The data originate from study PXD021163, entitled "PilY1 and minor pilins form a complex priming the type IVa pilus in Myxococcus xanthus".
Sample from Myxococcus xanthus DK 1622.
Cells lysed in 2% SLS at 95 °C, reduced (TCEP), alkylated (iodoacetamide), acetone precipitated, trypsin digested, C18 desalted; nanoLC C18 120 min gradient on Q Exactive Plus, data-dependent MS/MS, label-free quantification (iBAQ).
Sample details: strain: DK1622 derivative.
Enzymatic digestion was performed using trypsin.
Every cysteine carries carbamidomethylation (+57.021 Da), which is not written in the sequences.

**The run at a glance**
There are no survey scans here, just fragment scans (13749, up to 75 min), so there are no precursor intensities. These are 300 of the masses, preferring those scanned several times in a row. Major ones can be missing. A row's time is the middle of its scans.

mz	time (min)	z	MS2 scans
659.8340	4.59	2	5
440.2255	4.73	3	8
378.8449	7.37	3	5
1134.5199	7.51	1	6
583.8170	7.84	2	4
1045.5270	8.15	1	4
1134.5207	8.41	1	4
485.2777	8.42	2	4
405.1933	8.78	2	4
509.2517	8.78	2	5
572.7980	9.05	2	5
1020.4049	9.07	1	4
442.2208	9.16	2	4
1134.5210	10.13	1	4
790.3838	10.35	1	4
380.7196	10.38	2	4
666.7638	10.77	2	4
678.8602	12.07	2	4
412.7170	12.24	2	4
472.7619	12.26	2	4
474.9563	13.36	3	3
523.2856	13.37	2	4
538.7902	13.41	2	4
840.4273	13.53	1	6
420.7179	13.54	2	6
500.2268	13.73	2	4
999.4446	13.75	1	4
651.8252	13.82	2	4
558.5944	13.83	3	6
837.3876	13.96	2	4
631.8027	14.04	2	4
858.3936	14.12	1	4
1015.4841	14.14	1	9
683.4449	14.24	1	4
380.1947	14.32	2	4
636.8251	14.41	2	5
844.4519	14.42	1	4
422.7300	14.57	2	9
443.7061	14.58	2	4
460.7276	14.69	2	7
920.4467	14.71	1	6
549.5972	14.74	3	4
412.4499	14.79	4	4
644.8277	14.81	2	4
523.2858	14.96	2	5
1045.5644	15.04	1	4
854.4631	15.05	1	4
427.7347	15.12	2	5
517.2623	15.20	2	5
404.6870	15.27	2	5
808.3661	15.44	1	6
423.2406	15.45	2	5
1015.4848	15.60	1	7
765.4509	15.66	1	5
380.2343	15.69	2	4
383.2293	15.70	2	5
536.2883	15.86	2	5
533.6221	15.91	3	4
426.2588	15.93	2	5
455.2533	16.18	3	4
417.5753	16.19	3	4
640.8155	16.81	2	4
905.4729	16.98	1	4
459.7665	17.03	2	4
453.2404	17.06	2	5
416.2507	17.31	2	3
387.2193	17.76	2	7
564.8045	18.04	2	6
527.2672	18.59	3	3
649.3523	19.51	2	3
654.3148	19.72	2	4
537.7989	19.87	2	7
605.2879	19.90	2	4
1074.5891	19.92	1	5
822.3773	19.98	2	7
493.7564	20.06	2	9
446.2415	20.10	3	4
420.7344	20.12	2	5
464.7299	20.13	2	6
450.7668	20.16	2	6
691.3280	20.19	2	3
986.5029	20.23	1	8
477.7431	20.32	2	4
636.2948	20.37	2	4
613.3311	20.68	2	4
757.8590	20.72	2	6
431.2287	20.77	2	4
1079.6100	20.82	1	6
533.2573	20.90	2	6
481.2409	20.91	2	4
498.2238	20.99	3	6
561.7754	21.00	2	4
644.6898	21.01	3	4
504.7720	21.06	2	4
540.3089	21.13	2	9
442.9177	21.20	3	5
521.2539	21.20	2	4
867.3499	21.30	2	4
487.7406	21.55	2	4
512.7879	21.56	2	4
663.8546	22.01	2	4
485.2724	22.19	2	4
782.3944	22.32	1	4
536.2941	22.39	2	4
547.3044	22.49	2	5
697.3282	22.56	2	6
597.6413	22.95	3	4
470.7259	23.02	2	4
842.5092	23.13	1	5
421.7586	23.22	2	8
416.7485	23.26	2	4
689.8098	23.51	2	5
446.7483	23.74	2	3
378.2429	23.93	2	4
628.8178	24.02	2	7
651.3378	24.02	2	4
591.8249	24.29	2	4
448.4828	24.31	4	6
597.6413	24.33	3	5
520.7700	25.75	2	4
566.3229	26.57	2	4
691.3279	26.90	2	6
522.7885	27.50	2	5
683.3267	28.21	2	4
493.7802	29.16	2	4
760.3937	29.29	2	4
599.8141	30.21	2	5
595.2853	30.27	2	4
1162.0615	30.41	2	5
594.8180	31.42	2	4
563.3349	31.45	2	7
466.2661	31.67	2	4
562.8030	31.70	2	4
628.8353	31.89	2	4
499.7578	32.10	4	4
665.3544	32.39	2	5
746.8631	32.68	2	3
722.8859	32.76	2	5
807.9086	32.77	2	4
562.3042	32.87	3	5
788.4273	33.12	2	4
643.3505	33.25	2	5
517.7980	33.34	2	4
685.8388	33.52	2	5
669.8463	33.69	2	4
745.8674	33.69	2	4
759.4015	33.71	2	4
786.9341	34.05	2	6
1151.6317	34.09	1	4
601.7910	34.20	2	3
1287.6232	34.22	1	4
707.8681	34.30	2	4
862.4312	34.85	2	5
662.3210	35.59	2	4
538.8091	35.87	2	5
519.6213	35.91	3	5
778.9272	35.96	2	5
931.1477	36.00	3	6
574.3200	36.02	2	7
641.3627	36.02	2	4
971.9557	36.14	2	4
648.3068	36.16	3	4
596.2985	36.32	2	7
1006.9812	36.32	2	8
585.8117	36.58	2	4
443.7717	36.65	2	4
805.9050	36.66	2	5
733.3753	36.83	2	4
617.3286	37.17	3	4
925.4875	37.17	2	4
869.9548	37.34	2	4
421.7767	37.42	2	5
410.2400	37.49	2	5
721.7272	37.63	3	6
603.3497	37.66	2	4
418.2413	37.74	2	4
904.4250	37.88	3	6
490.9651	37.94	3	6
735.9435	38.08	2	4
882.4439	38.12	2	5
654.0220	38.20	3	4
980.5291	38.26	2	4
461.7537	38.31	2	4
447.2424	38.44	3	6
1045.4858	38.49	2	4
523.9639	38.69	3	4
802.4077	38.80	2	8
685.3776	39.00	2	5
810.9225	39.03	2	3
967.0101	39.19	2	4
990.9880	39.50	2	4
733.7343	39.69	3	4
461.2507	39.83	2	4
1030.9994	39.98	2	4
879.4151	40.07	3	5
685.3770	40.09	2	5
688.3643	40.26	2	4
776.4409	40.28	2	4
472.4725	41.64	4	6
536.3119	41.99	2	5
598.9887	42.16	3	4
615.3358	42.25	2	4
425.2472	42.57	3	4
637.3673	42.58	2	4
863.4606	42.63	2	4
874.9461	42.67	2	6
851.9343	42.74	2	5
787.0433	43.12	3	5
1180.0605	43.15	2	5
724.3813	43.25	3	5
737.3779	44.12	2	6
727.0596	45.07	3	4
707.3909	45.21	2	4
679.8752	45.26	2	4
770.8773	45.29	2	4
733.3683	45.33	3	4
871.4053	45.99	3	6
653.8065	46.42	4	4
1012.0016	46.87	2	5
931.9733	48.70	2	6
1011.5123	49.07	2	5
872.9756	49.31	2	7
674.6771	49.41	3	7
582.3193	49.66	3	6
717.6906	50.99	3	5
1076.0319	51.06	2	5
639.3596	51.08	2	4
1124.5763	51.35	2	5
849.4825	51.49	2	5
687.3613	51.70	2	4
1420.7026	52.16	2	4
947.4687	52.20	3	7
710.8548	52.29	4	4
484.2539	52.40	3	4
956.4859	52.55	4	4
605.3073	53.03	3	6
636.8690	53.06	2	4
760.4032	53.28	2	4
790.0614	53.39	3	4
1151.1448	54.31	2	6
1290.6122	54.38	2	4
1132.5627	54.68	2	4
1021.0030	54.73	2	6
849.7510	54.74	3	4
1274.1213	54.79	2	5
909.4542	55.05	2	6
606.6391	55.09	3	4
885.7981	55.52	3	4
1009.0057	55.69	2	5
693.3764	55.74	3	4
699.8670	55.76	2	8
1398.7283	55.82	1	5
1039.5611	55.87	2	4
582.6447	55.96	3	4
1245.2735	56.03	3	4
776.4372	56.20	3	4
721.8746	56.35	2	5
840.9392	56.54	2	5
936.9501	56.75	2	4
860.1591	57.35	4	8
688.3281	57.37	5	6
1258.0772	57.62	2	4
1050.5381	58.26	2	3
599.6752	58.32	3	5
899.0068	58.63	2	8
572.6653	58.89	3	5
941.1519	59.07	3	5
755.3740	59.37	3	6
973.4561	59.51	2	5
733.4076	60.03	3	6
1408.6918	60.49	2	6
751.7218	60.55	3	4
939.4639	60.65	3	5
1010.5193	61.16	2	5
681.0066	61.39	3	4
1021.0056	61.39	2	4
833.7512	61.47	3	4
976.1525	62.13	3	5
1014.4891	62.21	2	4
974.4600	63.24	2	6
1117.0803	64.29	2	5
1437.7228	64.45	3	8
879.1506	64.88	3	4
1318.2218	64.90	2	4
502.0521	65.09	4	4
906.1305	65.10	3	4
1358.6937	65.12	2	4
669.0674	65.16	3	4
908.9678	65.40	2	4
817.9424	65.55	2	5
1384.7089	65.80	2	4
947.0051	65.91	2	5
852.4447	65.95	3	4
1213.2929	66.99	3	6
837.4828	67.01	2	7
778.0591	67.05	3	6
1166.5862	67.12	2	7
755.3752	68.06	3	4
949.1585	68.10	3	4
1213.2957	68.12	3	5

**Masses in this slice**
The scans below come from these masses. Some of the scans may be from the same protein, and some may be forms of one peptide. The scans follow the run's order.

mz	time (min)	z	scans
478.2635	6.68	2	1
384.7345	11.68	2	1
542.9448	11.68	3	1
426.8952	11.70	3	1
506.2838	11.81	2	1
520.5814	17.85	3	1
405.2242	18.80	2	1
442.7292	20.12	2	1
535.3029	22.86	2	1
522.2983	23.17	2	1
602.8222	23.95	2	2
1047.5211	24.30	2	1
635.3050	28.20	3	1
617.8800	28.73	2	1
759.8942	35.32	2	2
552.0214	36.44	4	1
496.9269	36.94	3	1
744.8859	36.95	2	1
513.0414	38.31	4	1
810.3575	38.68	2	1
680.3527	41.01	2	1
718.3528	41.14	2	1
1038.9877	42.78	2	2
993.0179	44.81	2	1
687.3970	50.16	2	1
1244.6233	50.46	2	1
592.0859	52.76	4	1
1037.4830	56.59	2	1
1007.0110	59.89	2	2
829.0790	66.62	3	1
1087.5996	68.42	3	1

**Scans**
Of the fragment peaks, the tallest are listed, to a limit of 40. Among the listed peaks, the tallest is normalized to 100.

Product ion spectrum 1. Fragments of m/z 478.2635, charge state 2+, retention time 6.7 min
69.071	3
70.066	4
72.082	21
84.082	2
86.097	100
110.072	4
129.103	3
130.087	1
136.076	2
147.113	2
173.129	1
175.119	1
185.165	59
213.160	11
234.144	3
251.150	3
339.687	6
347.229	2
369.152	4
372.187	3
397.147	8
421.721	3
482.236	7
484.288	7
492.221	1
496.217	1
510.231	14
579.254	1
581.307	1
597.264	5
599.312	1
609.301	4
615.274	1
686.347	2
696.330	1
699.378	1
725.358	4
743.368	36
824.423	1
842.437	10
Putative peptide: IVGSDHLSK (confidence 99%)
Protein: Tetratricopeptide repeat protein (MXAN_4208, Q1D4P0)
Fragment annotation: immonium V 72.082; immonium K-NH3 84.082; immonium L/I 86.097; immonium H 110.072; y1-H2O 129.103; y1-NH3 130.087; y1 147.113; a2 185.165; b2 213.160; y2 234.144; internal HL 251.150; y3 347.229; y7++ 372.187; internal GSDH 397.147; y8++ 421.721; y4 484.288; y5-H2O 581.307; y5 599.312; b6 609.301; y6 686.347; y7-H2O 725.358; y7 743.368; y8-H2O 824.423; y8 842.437

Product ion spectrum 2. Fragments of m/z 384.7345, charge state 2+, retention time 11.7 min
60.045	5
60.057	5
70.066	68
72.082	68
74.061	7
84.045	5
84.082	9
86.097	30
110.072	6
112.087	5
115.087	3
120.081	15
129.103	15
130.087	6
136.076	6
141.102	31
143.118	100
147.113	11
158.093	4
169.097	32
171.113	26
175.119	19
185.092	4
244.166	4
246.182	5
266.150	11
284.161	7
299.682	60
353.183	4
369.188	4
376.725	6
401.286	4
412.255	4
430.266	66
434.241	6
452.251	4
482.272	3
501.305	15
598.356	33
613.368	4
Putative peptide: AVPAPSVK (confidence 99%)
Protein: non-specific serine/threonine protein kinase (MXAN_1234, Q1DCY0)
Fragment annotation: immonium S 60.045; immonium P 70.066; immonium V 72.082; immonium K-NH3 84.082; y1-H2O 129.103; y1-NH3 130.087; internal PA-CO 141.102; a2 143.118; y1 147.113; internal PA 169.097; b2 171.113; internal PS 185.092; y2 246.182; internal PAP 266.150; internal PSV 284.161; y6++ 299.682; internal PAPS 353.183; y4-H2O 412.255; y4 430.266; internal PAPSV 452.251; y5 501.305; y6 598.356

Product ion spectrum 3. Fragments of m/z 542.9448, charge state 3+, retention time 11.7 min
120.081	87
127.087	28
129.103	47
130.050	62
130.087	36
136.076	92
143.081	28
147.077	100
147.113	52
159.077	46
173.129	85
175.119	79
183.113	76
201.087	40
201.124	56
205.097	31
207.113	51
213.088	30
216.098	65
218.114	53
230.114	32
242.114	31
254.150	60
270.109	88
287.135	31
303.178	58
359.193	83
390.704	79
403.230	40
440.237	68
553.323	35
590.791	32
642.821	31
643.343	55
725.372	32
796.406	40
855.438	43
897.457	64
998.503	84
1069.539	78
Putative peptide: LSAASQATTNELHQR (confidence 99%)
Protein: Tetratricopeptide repeat protein (MXAN_4590, Q1D3L5)
Fragment annotation: a2 173.129; y1 175.119; b2-H2O 183.113; b2 201.124; internal SAA 230.114; b3-H2O 254.150; internal ASQ 287.135; y2 303.178; y3 440.237; y4 553.323; y10-NH3++ 590.791; y11++ 642.821; y6 796.406; y7 897.457; y8 998.503; y9 1069.539

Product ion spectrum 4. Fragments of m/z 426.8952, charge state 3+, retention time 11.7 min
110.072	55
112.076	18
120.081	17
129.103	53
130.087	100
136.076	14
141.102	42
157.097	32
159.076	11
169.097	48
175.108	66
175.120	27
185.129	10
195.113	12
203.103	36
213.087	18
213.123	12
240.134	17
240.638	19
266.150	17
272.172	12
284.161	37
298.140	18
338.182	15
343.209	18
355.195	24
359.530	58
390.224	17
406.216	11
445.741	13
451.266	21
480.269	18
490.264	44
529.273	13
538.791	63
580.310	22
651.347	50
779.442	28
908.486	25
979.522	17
Putative peptide: TTPAEKAEIYR (confidence 99%)
Protein: Tetratricopeptide repeat protein (MXAN_4208, Q1D4P0)
Fragment annotation: immonium Y 136.076; a2 175.108; y1 175.120; b2 203.103; internal PAE 298.140; y2 338.182; y9+++ 359.530; y6++ 390.224; y7-H2O++ 445.741; y3 451.266; y8++ 490.264; y9++ 538.791; y4 580.310; y5 651.347; y6 779.442; y7 908.486; y8 979.522

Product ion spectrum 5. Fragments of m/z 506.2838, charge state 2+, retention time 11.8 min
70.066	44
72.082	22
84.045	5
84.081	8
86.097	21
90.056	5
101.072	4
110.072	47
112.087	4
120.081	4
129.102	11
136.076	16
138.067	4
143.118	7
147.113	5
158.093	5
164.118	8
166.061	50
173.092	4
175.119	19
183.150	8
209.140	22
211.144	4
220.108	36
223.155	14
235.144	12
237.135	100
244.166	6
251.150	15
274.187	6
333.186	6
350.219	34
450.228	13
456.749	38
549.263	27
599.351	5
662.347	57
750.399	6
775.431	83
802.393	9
Putative peptide: VHLISESAR (confidence 99%)
Protein: Methyl-accepting chemotaxis protein DifA (difA, Q1CXR0)
Fragment annotation: immonium V 72.082; immonium E-H2O 84.045; immonium L/I 86.097; immonium H 110.072; immonium R-NH3 112.087; y1-NH3 158.093; y1 175.119; a2 209.140; internal HL-CO 223.155; b2 237.135; internal HL 251.150; y3 333.186; b3 350.219; y8++ 456.749; y5 549.263; y6 662.347; y7 775.431

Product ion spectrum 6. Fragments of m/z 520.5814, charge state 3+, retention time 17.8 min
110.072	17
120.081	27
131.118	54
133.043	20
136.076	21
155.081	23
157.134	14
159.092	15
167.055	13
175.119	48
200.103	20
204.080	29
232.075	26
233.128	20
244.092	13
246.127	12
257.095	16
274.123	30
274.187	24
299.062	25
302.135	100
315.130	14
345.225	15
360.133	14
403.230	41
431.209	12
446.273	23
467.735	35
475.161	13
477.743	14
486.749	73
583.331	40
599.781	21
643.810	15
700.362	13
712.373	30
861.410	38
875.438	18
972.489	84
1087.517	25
Putative peptide: ICAQDPYEHTGLR (confidence 99%)
Protein: 3-dehydroquinate synthase (MXAN_3521, Q1D6K8)
Fragment annotation: immonium H 110.072; immonium C(cam) 133.043; immonium Y 136.076; y1 175.119; internal AQ 200.103; internal CA-CO 204.080; internal CA 232.075; internal QD 244.092; a2 246.127; b2 274.123; internal AQD 315.130; y3 345.225; internal CAQ 360.133; y4 446.273; internal CAQD 475.161; y8-H2O++ 477.743; y8++ 486.749; y5 583.331; y10-NH3++ 599.781; y11++ 643.810; y6 712.373; y7 875.438; y8 972.489; y9 1087.517

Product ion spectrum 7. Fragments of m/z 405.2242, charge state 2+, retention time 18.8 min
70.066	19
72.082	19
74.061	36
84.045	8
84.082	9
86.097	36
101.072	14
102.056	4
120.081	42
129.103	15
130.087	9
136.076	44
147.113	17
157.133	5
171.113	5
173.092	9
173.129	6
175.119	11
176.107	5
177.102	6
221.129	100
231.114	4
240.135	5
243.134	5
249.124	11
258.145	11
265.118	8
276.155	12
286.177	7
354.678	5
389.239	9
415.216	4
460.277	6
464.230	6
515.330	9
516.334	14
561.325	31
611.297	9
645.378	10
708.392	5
Putative peptide: TFTALEK (confidence 99%)
Protein: 3-dehydroquinate synthase (MXAN_3521, Q1D6K8)
Fragment annotation: a1 74.061; immonium E-H2O 84.045; immonium K-NH3 84.082; immonium L/I 86.097; immonium E 102.056; immonium F 120.081; y1-H2O 129.103; y1-NH3 130.087; y1 147.113; internal TA 173.092; a2 221.129; b2-H2O 231.114; internal LE 243.134; b2 249.124; y2-H2O 258.145; y2 276.155; internal TAL 286.177; y3 389.239; internal TALE 415.216; y4 460.277; y5 561.325; y6 708.392

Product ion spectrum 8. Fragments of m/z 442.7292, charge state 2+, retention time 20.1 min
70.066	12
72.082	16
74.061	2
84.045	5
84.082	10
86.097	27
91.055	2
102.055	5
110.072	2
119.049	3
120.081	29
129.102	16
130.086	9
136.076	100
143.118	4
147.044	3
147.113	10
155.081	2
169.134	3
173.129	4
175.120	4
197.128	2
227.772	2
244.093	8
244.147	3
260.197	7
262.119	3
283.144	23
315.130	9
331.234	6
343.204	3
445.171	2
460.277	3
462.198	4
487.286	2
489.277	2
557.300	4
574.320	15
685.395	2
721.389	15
Putative peptide: YFNEALK (confidence 99%)
Protein: Tetratricopeptide repeat protein (MXAN_4208, Q1D4P0)
Fragment annotation: immonium E-H2O 84.045; immonium K-NH3 84.082; immonium L/I 86.097; immonium E 102.055; immonium F 120.081; y1-H2O 129.102; y1-NH3 130.086; immonium Y 136.076; y1 147.113; internal NE 244.093; y2 260.197; internal FN 262.119; a2 283.144; internal NEA 315.130; y3 331.234; y4 460.277; internal FNEA 462.198; y5 574.320; y6 721.389

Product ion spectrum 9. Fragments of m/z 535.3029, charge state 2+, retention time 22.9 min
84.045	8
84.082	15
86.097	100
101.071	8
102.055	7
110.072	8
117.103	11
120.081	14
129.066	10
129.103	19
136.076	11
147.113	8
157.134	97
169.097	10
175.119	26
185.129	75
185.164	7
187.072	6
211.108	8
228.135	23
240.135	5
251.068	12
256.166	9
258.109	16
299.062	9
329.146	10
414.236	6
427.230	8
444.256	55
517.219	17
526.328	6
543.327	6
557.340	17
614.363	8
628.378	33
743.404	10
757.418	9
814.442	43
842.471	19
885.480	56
Putative peptide: ALAGEALPTAR (confidence 99%)
Protein: Tetratricopeptide repeat protein (MXAN_4590, Q1D3L5)
Fragment annotation: immonium E-H2O 84.045; immonium L/I 86.097; internal AG-CO 101.071; immonium E 102.055; internal AG 129.066; a2 157.134; y1 175.119; b2 185.129; internal GE 187.072; b3 256.166; internal AGE 258.109; internal AGEA 329.146; y4-NH3 427.230; y4 444.256; y5 557.340; y6 628.378; y7 757.418; y8 814.442; y9 885.480

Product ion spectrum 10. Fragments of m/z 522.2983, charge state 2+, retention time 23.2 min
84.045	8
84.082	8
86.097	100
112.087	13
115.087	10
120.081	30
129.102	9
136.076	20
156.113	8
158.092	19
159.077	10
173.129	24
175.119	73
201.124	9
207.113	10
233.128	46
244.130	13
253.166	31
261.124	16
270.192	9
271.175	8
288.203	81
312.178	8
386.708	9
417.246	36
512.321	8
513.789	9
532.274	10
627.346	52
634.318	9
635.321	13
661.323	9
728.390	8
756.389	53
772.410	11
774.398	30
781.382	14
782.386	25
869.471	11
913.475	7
Putative peptide: IRLEDELR (confidence 99%)
Protein: Uncharacterized protein (MXAN_1051, Q1DDG1)
Fragment annotation: immonium E-H2O 84.045; immonium L/I 86.097; immonium R-NH3 112.087; y1-NH3 158.092; y1 175.119; b2-NH3 253.166; b2 270.192; y2-NH3 271.175; y2 288.203; y3 417.246; b4 512.321; y4 532.274; b5 627.346; y5 661.323; a6 728.390; b6 756.389; y6 774.398; b7 869.471; y7-NH3 913.475

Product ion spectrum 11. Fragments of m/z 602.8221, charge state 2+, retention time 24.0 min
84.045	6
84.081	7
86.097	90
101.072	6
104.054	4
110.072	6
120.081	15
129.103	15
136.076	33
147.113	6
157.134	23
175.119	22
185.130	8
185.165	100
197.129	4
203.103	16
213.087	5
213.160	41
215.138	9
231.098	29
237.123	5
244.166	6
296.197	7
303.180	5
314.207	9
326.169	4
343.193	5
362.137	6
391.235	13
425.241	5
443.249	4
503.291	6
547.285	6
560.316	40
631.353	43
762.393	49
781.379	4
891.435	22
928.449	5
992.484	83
Putative peptide: VITEMAGSIQR (confidence 99%)
Protein: Methyl-accepting chemotaxis protein DifA (difA, Q1CXR0)
Fragment annotation: immonium E-H2O 84.045; immonium L/I 86.097; immonium Q 101.072; immonium M 104.054; y1 175.119; a2 185.165; internal IT-H2O 197.129; internal TE-CO 203.103; internal TE-H2O 213.087; b2 213.160; internal IT 215.138; internal TE 231.098; b3-H2O 296.197; y2 303.180; b3 314.207; internal TEM 362.137; b4-H2O 425.241; b4 443.249; y4 503.291; y5 560.316; y6 631.353; y7 762.393; y8 891.435; y9 992.484

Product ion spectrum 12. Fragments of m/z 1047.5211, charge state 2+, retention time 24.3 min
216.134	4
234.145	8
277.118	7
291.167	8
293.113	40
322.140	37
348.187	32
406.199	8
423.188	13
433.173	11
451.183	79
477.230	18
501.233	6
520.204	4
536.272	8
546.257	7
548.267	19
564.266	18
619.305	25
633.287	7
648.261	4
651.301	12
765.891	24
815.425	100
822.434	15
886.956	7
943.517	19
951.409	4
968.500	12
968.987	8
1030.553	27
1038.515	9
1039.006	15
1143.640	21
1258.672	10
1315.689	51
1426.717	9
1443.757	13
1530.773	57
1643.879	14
Putative peptide: SAYEISQGDLSKPVAAEGGSK (confidence 99%)
Protein: Methyl-accepting chemotaxis protein DifA (difA, Q1CXR0)
Fragment annotation: y2-H2O 216.134; y2 234.145; y3 291.167; internal YE 293.113; b3 322.140; y4 348.187; internal YEI 406.199; a4 423.188; b4-H2O 433.173; b4 451.183; y5 477.230; a5 536.272; b5-H2O 546.257; y6 548.267; b5 564.266; y7 619.305; b6-H2O 633.287; b6 651.301; y16++ 765.891; y9 815.425; y17++ 822.434; y18++ 886.956; y10 943.517; b9 951.409; y11 1030.553; parent-H2O++ 1038.515; parent-NH3++ 1039.006; y12 1143.640; y13 1258.672; y14 1315.689; y15-NH3 1426.717; y15 1443.757; y16 1530.773; y17 1643.879

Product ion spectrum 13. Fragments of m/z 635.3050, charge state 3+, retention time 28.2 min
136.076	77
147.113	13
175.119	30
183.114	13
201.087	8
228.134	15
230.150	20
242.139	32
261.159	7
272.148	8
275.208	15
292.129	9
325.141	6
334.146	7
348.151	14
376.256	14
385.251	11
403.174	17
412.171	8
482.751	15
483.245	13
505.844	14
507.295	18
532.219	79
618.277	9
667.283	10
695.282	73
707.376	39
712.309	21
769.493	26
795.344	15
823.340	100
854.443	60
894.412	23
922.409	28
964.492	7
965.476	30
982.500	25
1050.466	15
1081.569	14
Putative peptide: RMDEYQVQFAEMTKK (confidence 99%)
Protein: Tetratricopeptide repeat protein (MXAN_4208, Q1D4P0)
Fragment annotation: immonium Y 136.076; y1 147.113; internal AE 201.087; internal QV 228.134; internal TK 230.150; y2 275.208; internal YQ 292.129; y3 376.256; b3 403.174; b6++ 412.171; y8-H2O++ 482.751; y8-NH3++ 483.245; y4 507.295; b4 532.219; a5 667.283; b5 695.282; y6 707.376; a6 795.344; b6 823.340; y7 854.443; a7 894.412; b7 922.409; y8-H2O 964.492; y8-NH3 965.476; y8 982.500; b8 1050.466; y9 1081.569

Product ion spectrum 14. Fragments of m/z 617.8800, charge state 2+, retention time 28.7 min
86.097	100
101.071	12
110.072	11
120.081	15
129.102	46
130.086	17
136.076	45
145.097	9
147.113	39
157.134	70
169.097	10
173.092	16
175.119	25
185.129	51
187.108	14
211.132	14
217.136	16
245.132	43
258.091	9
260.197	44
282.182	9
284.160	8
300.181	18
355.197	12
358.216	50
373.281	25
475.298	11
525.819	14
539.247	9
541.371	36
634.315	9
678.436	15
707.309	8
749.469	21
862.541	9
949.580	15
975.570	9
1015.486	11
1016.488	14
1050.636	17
Putative peptide: LATSLAHPAILK (confidence 99%)
Protein: non-specific serine/threonine protein kinase (MXAN_1234, Q1DCY0)
Fragment annotation: immonium L/I 86.097; immonium H 110.072; y1-H2O 129.102; y1-NH3 130.086; internal AT-CO 145.097; y1 147.113; a2 157.134; internal PA 169.097; internal AT 173.092; b2 185.129; y2 260.197; internal PAI 282.182; b4-H2O 355.197; y3 373.281; y9++ 475.298; y10++ 525.819; y5 541.371; y6 678.436; y7 749.469; y8 862.541; y9 949.580; b10 975.570; y10 1050.636

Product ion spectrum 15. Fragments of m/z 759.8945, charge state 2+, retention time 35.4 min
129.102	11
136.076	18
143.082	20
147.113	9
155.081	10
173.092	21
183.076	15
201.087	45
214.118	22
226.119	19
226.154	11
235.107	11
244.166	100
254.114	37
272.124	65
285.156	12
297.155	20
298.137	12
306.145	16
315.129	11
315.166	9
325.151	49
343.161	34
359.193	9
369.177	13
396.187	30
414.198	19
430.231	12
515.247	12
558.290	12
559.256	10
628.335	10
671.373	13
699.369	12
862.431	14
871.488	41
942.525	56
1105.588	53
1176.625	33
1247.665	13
Putative peptide: EAAAAYALSLQADPK (confidence 99%)
Protein: Tetratricopeptide repeat protein (MXAN_4208, Q1D4P0)
Fragment annotation: y1-H2O 129.102; immonium Y 136.076; internal AA 143.082; y1 147.113; a2 173.092; b2-H2O 183.076; b2 201.087; internal AAA 214.118; y2-H2O 226.154; internal AY 235.107; y2 244.166; b3-H2O 254.114; b3 272.124; internal AAAA 285.156; internal AAY 306.145; internal QAD 315.129; a4 315.166; b4-H2O 325.151; b4 343.161; y3 359.193; b5-H2O 396.187; b5 414.198; y4 430.231; y5 558.290; b6-H2O 559.256; y6 671.373; y8 871.488; y9 942.525; y10 1105.588; y11 1176.625; y12 1247.665

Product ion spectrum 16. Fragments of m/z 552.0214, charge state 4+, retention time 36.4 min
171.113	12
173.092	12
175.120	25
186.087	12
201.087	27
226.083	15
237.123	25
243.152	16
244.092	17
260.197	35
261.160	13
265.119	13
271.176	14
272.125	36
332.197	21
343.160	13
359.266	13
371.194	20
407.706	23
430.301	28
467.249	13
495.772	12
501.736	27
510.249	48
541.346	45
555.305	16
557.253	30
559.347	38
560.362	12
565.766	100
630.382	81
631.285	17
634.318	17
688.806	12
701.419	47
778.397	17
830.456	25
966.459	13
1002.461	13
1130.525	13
Putative peptide: KAFAHMQMGQMNEAAEAVLK (confidence 99%)
Protein: Tetratricopeptide repeat protein (MXAN_4208, Q1D4P0)
Fragment annotation: internal AV 171.113; internal EA-CO 173.092; internal GQ 186.087; internal EA 201.087; internal NE-H2O 226.083; internal NE 244.092; y2 260.197; internal EAA 272.125; internal AAEA 343.160; y3 359.266; internal AEAV 371.194; b7++ 407.706; y4 430.301; b9++ 501.736; b5 555.305; b10-NH3++ 557.253; y5 559.347; b10++ 565.766; y6 630.382; b11++ 631.285; y7 701.419; y8 830.456; b9 1002.461; b10 1130.525

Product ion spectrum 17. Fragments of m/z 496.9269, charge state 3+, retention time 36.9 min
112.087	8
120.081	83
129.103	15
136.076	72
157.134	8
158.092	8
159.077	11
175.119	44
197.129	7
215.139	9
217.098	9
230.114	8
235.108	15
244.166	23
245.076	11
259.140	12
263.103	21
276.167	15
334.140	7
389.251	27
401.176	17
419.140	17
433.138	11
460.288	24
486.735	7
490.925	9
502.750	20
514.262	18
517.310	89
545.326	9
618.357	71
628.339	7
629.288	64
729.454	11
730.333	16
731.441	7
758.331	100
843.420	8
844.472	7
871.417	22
Putative peptide: RDEIDELTGAITR (confidence 99%)
Protein: Methyl-accepting chemotaxis protein DifA (difA, Q1CXR0)
Fragment annotation: immonium R-NH3 112.087; y1-NH3 158.092; internal TG 159.077; y1 175.119; internal LT-H2O 197.129; internal LT 215.139; internal TGA 230.114; internal DE 245.076; y2-NH3 259.140; y2 276.167; y3 389.251; b3 401.176; y4 460.288; b8++ 486.735; parent-H2O+++ 490.925; b4 514.262; y5 517.310; y6 618.357; b5 629.288; a6 730.333; y7 731.441; b6 758.331; a7 843.420; b7 871.417

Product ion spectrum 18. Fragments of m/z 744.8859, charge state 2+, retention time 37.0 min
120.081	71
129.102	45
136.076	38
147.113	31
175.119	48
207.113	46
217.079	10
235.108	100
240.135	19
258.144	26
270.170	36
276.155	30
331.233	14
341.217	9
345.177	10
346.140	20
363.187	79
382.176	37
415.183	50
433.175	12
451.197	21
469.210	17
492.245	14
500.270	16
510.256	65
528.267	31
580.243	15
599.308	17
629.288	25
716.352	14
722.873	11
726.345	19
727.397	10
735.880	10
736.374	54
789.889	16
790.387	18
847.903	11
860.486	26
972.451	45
Putative peptide: RDEIDELTGAITR (confidence 90%)
Protein: Methyl-accepting chemotaxis protein DifA (difA, Q1CXR0)
Fragment annotation: y1 175.119; b5 629.288; parent-H2O++ 735.880; parent-NH3++ 736.374; y8 860.486; b8 972.451

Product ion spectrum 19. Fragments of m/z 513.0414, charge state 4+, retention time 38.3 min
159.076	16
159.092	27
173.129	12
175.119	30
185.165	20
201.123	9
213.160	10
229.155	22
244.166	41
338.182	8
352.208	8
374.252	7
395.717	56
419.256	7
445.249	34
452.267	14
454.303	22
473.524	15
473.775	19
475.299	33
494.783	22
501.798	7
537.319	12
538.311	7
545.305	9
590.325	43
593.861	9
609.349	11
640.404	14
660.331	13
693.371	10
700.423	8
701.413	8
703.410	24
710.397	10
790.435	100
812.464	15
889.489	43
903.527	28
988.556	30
Putative peptide: GTPGPRPLGDVVISLDTAKR (confidence 90%)
Protein: Endoribonuclease YbeY (ybeY, Q1D375)
Fragment annotation: b2 159.076; internal IS-CO 173.129; y1 175.119; internal VI-CO 185.165; internal IS 201.123; internal VI 213.160; y6++ 352.208; y3 374.252; y8++ 452.267; y18++++ 473.524; y18++++ isotope 473.775; y4 475.299; y9++ 501.798; y5 590.325; y6 703.410; y7 790.435; y8 903.527

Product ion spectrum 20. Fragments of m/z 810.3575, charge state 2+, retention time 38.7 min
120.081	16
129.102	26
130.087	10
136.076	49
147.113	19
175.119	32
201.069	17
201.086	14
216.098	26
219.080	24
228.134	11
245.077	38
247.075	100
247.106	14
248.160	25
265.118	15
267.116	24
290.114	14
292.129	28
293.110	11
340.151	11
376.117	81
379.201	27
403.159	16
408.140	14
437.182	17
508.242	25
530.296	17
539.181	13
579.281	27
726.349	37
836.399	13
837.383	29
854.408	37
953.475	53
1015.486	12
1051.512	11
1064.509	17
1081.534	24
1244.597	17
Putative peptide: MDEYQVQFAEMTK (confidence 99%)
Protein: Tetratricopeptide repeat protein (MXAN_4208, Q1D4P0)
Fragment annotation: immonium F 120.081; y1-H2O 129.102; y1-NH3 130.087; immonium Y 136.076; y1 147.113; internal AE 201.086; a2 219.080; internal QV 228.134; internal DE 245.077; b2 247.075; y2 248.160; internal YQ 292.129; b3 376.117; y3 379.201; internal DEY 408.140; y4 508.242; b4 539.181; y5 579.281; y6 726.349; y7-H2O 836.399; y7-NH3 837.383; y7 854.408; y8 953.475; y9-NH3 1064.509; y9 1081.534; y10 1244.597

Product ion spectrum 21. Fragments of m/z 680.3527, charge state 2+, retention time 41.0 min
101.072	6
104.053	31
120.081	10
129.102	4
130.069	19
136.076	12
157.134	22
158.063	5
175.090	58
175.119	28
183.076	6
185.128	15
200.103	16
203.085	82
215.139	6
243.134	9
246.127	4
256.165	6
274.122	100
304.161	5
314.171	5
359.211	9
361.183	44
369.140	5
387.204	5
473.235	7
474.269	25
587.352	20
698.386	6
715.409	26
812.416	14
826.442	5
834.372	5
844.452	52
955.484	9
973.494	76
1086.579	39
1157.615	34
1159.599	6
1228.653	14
Putative peptide: MAALEEQLLGER (confidence 99%)
Protein: Endoribonuclease YbeY (ybeY, Q1D375)
Fragment annotation: immonium Q 101.072; immonium M 104.053; internal AL-CO 157.134; a2 175.090; y1 175.119; internal AL 185.128; b2 203.085; internal LE-CO 215.139; internal LE 243.134; a3 246.127; internal AAL 256.165; b3 274.122; y2 304.161; internal ALE 314.171; a4 359.211; y3 361.183; b4 387.204; y4 474.269; y5 587.352; y6-NH3 698.386; y6 715.409; y7-H2O 826.442; y7 844.452; y8-H2O 955.484; y8 973.494; y9 1086.579; y10 1157.615; y11 1228.653

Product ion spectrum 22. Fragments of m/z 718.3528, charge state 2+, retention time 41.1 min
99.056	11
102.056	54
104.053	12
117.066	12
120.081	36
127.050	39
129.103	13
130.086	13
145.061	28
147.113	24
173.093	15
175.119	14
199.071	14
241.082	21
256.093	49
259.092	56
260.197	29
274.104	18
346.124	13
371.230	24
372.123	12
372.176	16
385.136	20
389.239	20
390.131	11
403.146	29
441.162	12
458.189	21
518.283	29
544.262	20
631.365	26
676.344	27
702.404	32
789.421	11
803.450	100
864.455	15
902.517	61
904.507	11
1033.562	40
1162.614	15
Putative peptide: GSEEMVTAIEEIK (confidence 99%)
Protein: Methyl-accepting chemotaxis protein DifA (difA, Q1CXR0)
Fragment annotation: immonium E 102.056; immonium M 104.053; a2 117.066; b2-H2O 127.050; y1-H2O 129.103; y1-NH3 130.086; b2 145.061; y1 147.113; internal TA 173.093; internal EE-H2O 241.082; b3-H2O 256.093; internal EE 259.092; y2 260.197; b3 274.104; internal SEE 346.124; y3-H2O 371.230; internal EEM-H2O 372.123; internal IEE 372.176; b4-H2O 385.136; y3 389.239; internal EEM 390.131; b4 403.146; y4 518.283; y5 631.365; y6 702.404; y7 803.450; y8 902.517; y9 1033.562; y10 1162.614

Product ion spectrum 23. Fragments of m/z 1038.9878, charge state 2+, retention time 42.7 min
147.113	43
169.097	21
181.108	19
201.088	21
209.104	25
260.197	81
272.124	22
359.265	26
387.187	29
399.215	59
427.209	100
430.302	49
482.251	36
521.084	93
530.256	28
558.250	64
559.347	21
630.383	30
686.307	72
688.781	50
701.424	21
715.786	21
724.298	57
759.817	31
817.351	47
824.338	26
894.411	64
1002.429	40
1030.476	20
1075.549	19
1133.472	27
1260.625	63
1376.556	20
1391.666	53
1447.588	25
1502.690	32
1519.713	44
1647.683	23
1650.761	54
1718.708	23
Against scan 16, the neutral mass is about 128.10 Da lighter. Recurring here: scan 16's y2, y3, y4, y5, y6 and y7. Shifted by that mass: scan 16's b5 to 427.209 (b4 here), b10 to 1002.429 (b9 here).
Putative peptide: AFAHMQMGQMNEAAEAVLK (confidence 99%)
Protein: Tetratricopeptide repeat protein (MXAN_4208, Q1D4P0)
Fragment annotation: y1 147.113; internal AH-CO 181.108; internal EA 201.088; internal AH 209.104; y2 260.197; internal EAA 272.124; y3 359.265; a4 399.215; b4 427.209; y4 430.302; a5 530.256; b5 558.250; y5 559.347; y6 630.383; b6 686.307; b12++ 688.781; y7 701.424; b13-NH3++ 715.786; b13++ 724.298; b14++ 759.817; b7 817.351; b15++ 824.338; y16++ 894.411; b9 1002.429; parent-NH3++ 1030.476; y10 1075.549; b10 1133.472; y12 1260.625; b12 1376.556; y13 1391.666; b13 1447.588; y14-NH3 1502.690; y14 1519.713; b15 1647.683; y15 1650.761; b16 1718.708

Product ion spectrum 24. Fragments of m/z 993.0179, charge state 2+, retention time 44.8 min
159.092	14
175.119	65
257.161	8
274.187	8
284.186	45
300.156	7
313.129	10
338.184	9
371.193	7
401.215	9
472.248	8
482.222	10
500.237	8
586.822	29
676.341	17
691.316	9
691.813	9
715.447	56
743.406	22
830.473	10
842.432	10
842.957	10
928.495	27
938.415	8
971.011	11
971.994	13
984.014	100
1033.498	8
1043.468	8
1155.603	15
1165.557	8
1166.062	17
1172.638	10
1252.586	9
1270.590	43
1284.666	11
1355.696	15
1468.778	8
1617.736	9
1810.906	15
Putative peptide: EGIAELAEGREDLTNIVR (confidence 99%)
Protein: Methyl-accepting chemotaxis protein DifA (difA, Q1CXR0)
Fragment annotation: y1 175.119; y2-NH3 257.161; y2 274.187; b3 300.156; b4 371.193; b5-H2O 482.222; b5 500.237; y10++ 586.822; y6 715.447; y13++ 743.406; y7 830.473; y17++ 928.495; parent-H2O++ 984.014; y10-NH3 1155.603; y10 1172.638; b12-H2O 1252.586; b12 1270.590; y11-NH3 1284.666; y12-NH3 1355.696; y13-NH3 1468.778; b17 1810.906

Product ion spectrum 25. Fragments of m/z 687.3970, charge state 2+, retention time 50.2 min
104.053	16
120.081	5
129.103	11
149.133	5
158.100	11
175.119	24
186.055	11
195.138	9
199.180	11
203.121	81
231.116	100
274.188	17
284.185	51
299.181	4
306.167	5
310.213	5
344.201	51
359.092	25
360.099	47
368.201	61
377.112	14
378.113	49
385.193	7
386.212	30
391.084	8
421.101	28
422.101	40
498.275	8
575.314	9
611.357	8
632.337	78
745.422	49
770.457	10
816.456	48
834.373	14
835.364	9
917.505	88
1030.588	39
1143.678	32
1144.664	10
Putative peptide: MVLLTAIGATEVR (confidence 99%)
Protein: 3-dehydroquinate synthase (MXAN_3521, Q1D6K8)
Fragment annotation: immonium M 104.053; y1 175.119; a2 203.121; b2 231.116; y2 274.188; b3 344.201; y5 575.314; b6-H2O 611.357; y6 632.337; y7 745.422; y8 816.456; y9 917.505; y10 1030.588; y11 1143.678

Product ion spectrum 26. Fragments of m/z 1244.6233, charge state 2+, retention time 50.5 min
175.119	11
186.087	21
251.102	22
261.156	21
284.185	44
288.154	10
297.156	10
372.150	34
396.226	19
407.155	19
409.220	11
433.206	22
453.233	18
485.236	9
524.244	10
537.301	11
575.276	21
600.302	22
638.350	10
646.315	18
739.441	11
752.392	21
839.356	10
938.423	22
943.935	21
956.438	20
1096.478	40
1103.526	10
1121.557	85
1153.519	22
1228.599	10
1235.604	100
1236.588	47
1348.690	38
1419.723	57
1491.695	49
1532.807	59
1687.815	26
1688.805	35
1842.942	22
Putative peptide: SLSYYDQVIAINPNSANTYLNK (confidence 90%)
Protein: Tetratricopeptide repeat protein (MXAN_4208, Q1D4P0)
Fragment annotation: internal AN 186.087; internal SY 251.102; y2 261.156; b3 288.154; internal AINP 396.226; internal YDQ 407.155; b4-H2O 433.206; y4 537.301; y5 638.350; y6 752.392; b7-H2O 839.356; b8-H2O 938.423; b8 956.438; y10 1121.557; y11 1235.604; y12 1348.690; y13 1419.723; y14 1532.807

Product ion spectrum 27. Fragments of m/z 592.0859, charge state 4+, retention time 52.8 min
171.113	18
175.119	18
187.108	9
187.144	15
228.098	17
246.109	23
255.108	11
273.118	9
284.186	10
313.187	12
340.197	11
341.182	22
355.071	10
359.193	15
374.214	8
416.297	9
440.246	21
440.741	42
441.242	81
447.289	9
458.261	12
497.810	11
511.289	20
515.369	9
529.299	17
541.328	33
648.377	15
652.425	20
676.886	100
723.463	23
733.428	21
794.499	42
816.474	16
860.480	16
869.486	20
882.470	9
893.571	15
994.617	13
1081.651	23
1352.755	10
Putative peptide: SGTLVAVGGGTIGDVSTVAAHVLKR (confidence 99%)
Protein: 3-dehydroquinate synthase (MXAN_3521, Q1D6K8)
Fragment annotation: internal VA 171.113; y1 175.119; internal VS 187.108; b3-H2O 228.098; b3 246.109; internal GGGT 273.118; b4-H2O 341.182; b4 359.193; y3 416.297; b5-H2O 440.246; y8++ 447.289; b5 458.261; y9++ 497.810; b6-H2O 511.289; y4 515.369; b6 529.299; y10++ 541.328; y12++ 648.377; y5 652.425; y13++ 676.886; y6 723.463; y14++ 733.428; y7 794.499; y18-H2O++ 860.480; y18++ 869.486; b11-H2O 882.470; y8 893.571; y9 994.617; y10 1081.651; y13 1352.755

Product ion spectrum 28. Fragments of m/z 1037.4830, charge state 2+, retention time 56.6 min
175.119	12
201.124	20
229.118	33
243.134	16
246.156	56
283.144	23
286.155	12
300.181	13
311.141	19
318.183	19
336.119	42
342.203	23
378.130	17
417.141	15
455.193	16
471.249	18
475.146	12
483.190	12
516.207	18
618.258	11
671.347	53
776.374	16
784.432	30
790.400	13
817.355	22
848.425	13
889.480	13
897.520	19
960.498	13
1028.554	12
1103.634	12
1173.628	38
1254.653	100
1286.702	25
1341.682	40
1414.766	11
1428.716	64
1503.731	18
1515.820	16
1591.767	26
Putative peptide: GDYFYSSPEMLLGGPVDAR (confidence 99%)
Protein: non-specific serine/threonine protein kinase (MXAN_1234, Q1DCY0)
Fragment annotation: y1 175.119; y2 246.156; internal YF-CO 283.144; internal YF 311.141; b3 336.119; a4 455.193; b4 483.190; y7 671.347; y8 784.432; y9 897.520; y10 1028.554; y12 1254.653; y13 1341.682; y14 1428.716; y15 1591.767

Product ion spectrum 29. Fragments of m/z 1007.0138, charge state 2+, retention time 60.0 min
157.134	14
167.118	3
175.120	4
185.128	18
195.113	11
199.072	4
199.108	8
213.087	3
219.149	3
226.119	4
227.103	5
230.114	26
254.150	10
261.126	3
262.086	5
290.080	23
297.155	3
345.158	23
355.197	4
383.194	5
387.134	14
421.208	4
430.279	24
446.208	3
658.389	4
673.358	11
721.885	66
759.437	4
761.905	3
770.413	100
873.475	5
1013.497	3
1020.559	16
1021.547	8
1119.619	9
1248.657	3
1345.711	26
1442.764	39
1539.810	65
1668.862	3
Putative peptide: AICEPPPEVFNTLDAALR (confidence 99%)
Protein: DUF4442 domain-containing protein (MXAN_0867, Q1DDZ5)
Fragment annotation: a2 157.134; b2-H2O 167.118; y1 175.120; b2 185.128; internal PP 195.113; internal EP-CO 199.108; internal EP 227.103; internal CE-CO 262.086; internal CE 290.080; b3 345.158; internal CEP 387.134; internal EPPP 421.208; y4 430.279; y6 658.389; y12++ 673.358; y13++ 721.885; y7 759.437; y14-NH3++ 761.905; y14++ 770.413; y8 873.475; y10 1119.619; y11 1248.657; y12 1345.711; y13 1442.764; y14 1539.810; y15 1668.862

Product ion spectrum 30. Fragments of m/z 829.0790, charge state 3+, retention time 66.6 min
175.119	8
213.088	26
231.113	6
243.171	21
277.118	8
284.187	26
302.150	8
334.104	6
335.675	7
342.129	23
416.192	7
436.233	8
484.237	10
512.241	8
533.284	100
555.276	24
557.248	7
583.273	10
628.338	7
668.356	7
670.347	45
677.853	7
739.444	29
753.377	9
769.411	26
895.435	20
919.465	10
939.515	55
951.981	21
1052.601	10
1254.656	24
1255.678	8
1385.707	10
Putative peptide: APDEGLLGAFEMSDIGLVHPGFGR (confidence 99%)
Protein: Uncharacterized protein (MXAN_4180, Q1D4R8)
Fragment annotation: y1 175.119; internal PD 213.088; internal FE 277.118; internal PGF 302.150; y6++ 335.675; internal PDE 342.129; y4 436.233; y5 533.284; a6 555.276; b6 583.273; y6 670.347; b8 753.377; y7 769.411; y17++ 895.435; y9 939.515; y18++ 951.981; y10 1052.601; y12 1254.656; y13 1385.707

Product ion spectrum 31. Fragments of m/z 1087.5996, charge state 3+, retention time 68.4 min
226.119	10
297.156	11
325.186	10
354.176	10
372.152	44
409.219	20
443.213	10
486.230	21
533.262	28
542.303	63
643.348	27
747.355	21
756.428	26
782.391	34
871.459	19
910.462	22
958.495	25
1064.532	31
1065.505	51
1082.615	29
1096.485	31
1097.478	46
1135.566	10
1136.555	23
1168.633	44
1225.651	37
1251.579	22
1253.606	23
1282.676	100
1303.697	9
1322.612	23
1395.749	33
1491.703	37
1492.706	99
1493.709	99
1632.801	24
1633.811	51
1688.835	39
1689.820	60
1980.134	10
Putative peptide: ELAEVLTGLRPLTSGSGALLGGPLSDLTPAQAR (confidence 90%)
Protein: ABC transporter, ATP-binding protein (MXAN_5712, Q1D0H3)
Fragment annotation: internal PAQ 297.156; internal LGGP 325.186; b4 443.213; y5 542.303; y6 643.348; y8 871.459; y9 958.495; b10 1082.615; y11 1168.633; y12 1225.651; y13 1282.676; y27++ 1303.697; y14 1395.749
Probably co-isolated: NAADLPVPAAGVPCISNDSFR [z=2] - b4 372.152; y3 409.219; y11 1251.579; y12 1322.612

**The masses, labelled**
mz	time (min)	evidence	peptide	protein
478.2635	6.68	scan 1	IVGSDHLSK	Tetratricopeptide repeat protein (Q1D4P0)
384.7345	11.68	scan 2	AVPAPSVK	non-specific serine/threonine protein kinase (Q1DCY0)
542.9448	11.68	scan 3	LSAASQATTNELHQR	Tetratricopeptide repeat protein (Q1D3L5)
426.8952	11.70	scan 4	TTPAEKAEIYR	Tetratricopeptide repeat protein (Q1D4P0)
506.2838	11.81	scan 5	VHLISESAR	difA
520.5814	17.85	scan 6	ICAQDPYEHTGLR	3-dehydroquinate synthase (Q1D6K8)
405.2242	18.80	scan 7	TFTALEK	3-dehydroquinate synthase (Q1D6K8)
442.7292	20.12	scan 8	YFNEALK	Tetratricopeptide repeat protein (Q1D4P0)
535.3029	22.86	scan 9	ALAGEALPTAR	Tetratricopeptide repeat protein (Q1D3L5)
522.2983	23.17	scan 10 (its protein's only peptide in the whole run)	IRLEDELR	Uncharacterized protein (Q1DDG1) (rests on one peptide)
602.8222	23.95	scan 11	VITEMAGSIQR	difA
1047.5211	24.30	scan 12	SAYEISQGDLSKPVAAEGGSK	difA
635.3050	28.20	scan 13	RMDEYQVQFAEMTKK	Tetratricopeptide repeat protein (Q1D4P0)
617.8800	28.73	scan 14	LATSLAHPAILK	non-specific serine/threonine protein kinase (Q1DCY0)
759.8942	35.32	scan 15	EAAAAYALSLQADPK	Tetratricopeptide repeat protein (Q1D4P0)
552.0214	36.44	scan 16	KAFAHMQMGQMNEAAEAVLK	Tetratricopeptide repeat protein (Q1D4P0)
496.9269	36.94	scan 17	RDEIDELTGAITR	difA
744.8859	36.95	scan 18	RDEIDELTGAITR	difA
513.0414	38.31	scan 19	GTPGPRPLGDVVISLDTAKR	ybeY
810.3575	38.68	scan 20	MDEYQVQFAEMTK	Tetratricopeptide repeat protein (Q1D4P0)
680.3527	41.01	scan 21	MAALEEQLLGER	ybeY
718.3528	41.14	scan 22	GSEEMVTAIEEIK	difA
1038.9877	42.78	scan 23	AFAHMQMGQMNEAAEAVLK	Tetratricopeptide repeat protein (Q1D4P0)
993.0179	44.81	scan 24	EGIAELAEGREDLTNIVR	difA
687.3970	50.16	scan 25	MVLLTAIGATEVR	3-dehydroquinate synthase (Q1D6K8)
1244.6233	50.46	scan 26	SLSYYDQVIAINPNSANTYLNK	Tetratricopeptide repeat protein (Q1D4P0)
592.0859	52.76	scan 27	SGTLVAVGGGTIGDVSTVAAHVLKR	3-dehydroquinate synthase (Q1D6K8)
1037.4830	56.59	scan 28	GDYFYSSPEMLLGGPVDAR	non-specific serine/threonine protein kinase (Q1DCY0)
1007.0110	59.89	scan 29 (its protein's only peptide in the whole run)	AICEPPPEVFNTLDAALR	DUF4442 domain-containing protein (Q1DDZ5) (rests on one peptide)
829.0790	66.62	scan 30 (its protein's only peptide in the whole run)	APDEGLLGAFEMSDIGLVHPGFGR	Uncharacterized protein (Q1D4R8) (rests on one peptide)
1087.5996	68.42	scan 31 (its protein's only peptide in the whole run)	ELAEVLTGLRPLTSGSGALLGGPLSDLTPAQAR	ABC transporter, ATP-binding protein (Q1D0H3) (rests on one peptide)

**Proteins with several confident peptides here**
- Scans 1, 4, 8, 13, 15, 16, 20, 23 and 26: 9 peptides of Tetratricopeptide repeat protein (MXAN_4208, Q1D4P0). These scans cover residues 35-43, 48-62, 70-89, 95-105, 123-129, 166-187 and 232-246 of its 261 residues.
- Scans 2, 14 and 28: 3 peptides of non-specific serine/threonine protein kinase (MXAN_1234, Q1DCY0). These scans cover residues 78-85, 103-114 and 226-244 of its 404 residues.
- Scans 3 and 9: 2 peptides of Tetratricopeptide repeat protein (MXAN_4590, Q1D3L5). These scans cover residues 194-219 of its 342 residues.
- Scans 5, 11, 12, 17, 18, 22 and 24: 6 peptides of Methyl-accepting chemotaxis protein DifA (difA, Q1CXR0). These scans cover residues 63-96, 160-170, 303-320, 336-344 and 349-361 of its 413 residues.
- Scans 6, 7, 25 and 27: 4 peptides of 3-dehydroquinate synthase (MXAN_3521, Q1D6K8). These scans cover residues 38-44, 55-79, 184-196 and 294-306 of its 326 residues.
- Scans 19 and 21: 2 peptides of Endoribonuclease YbeY (ybeY, Q1D375). These scans cover residues 206-225 and 263-274 of its 294 residues.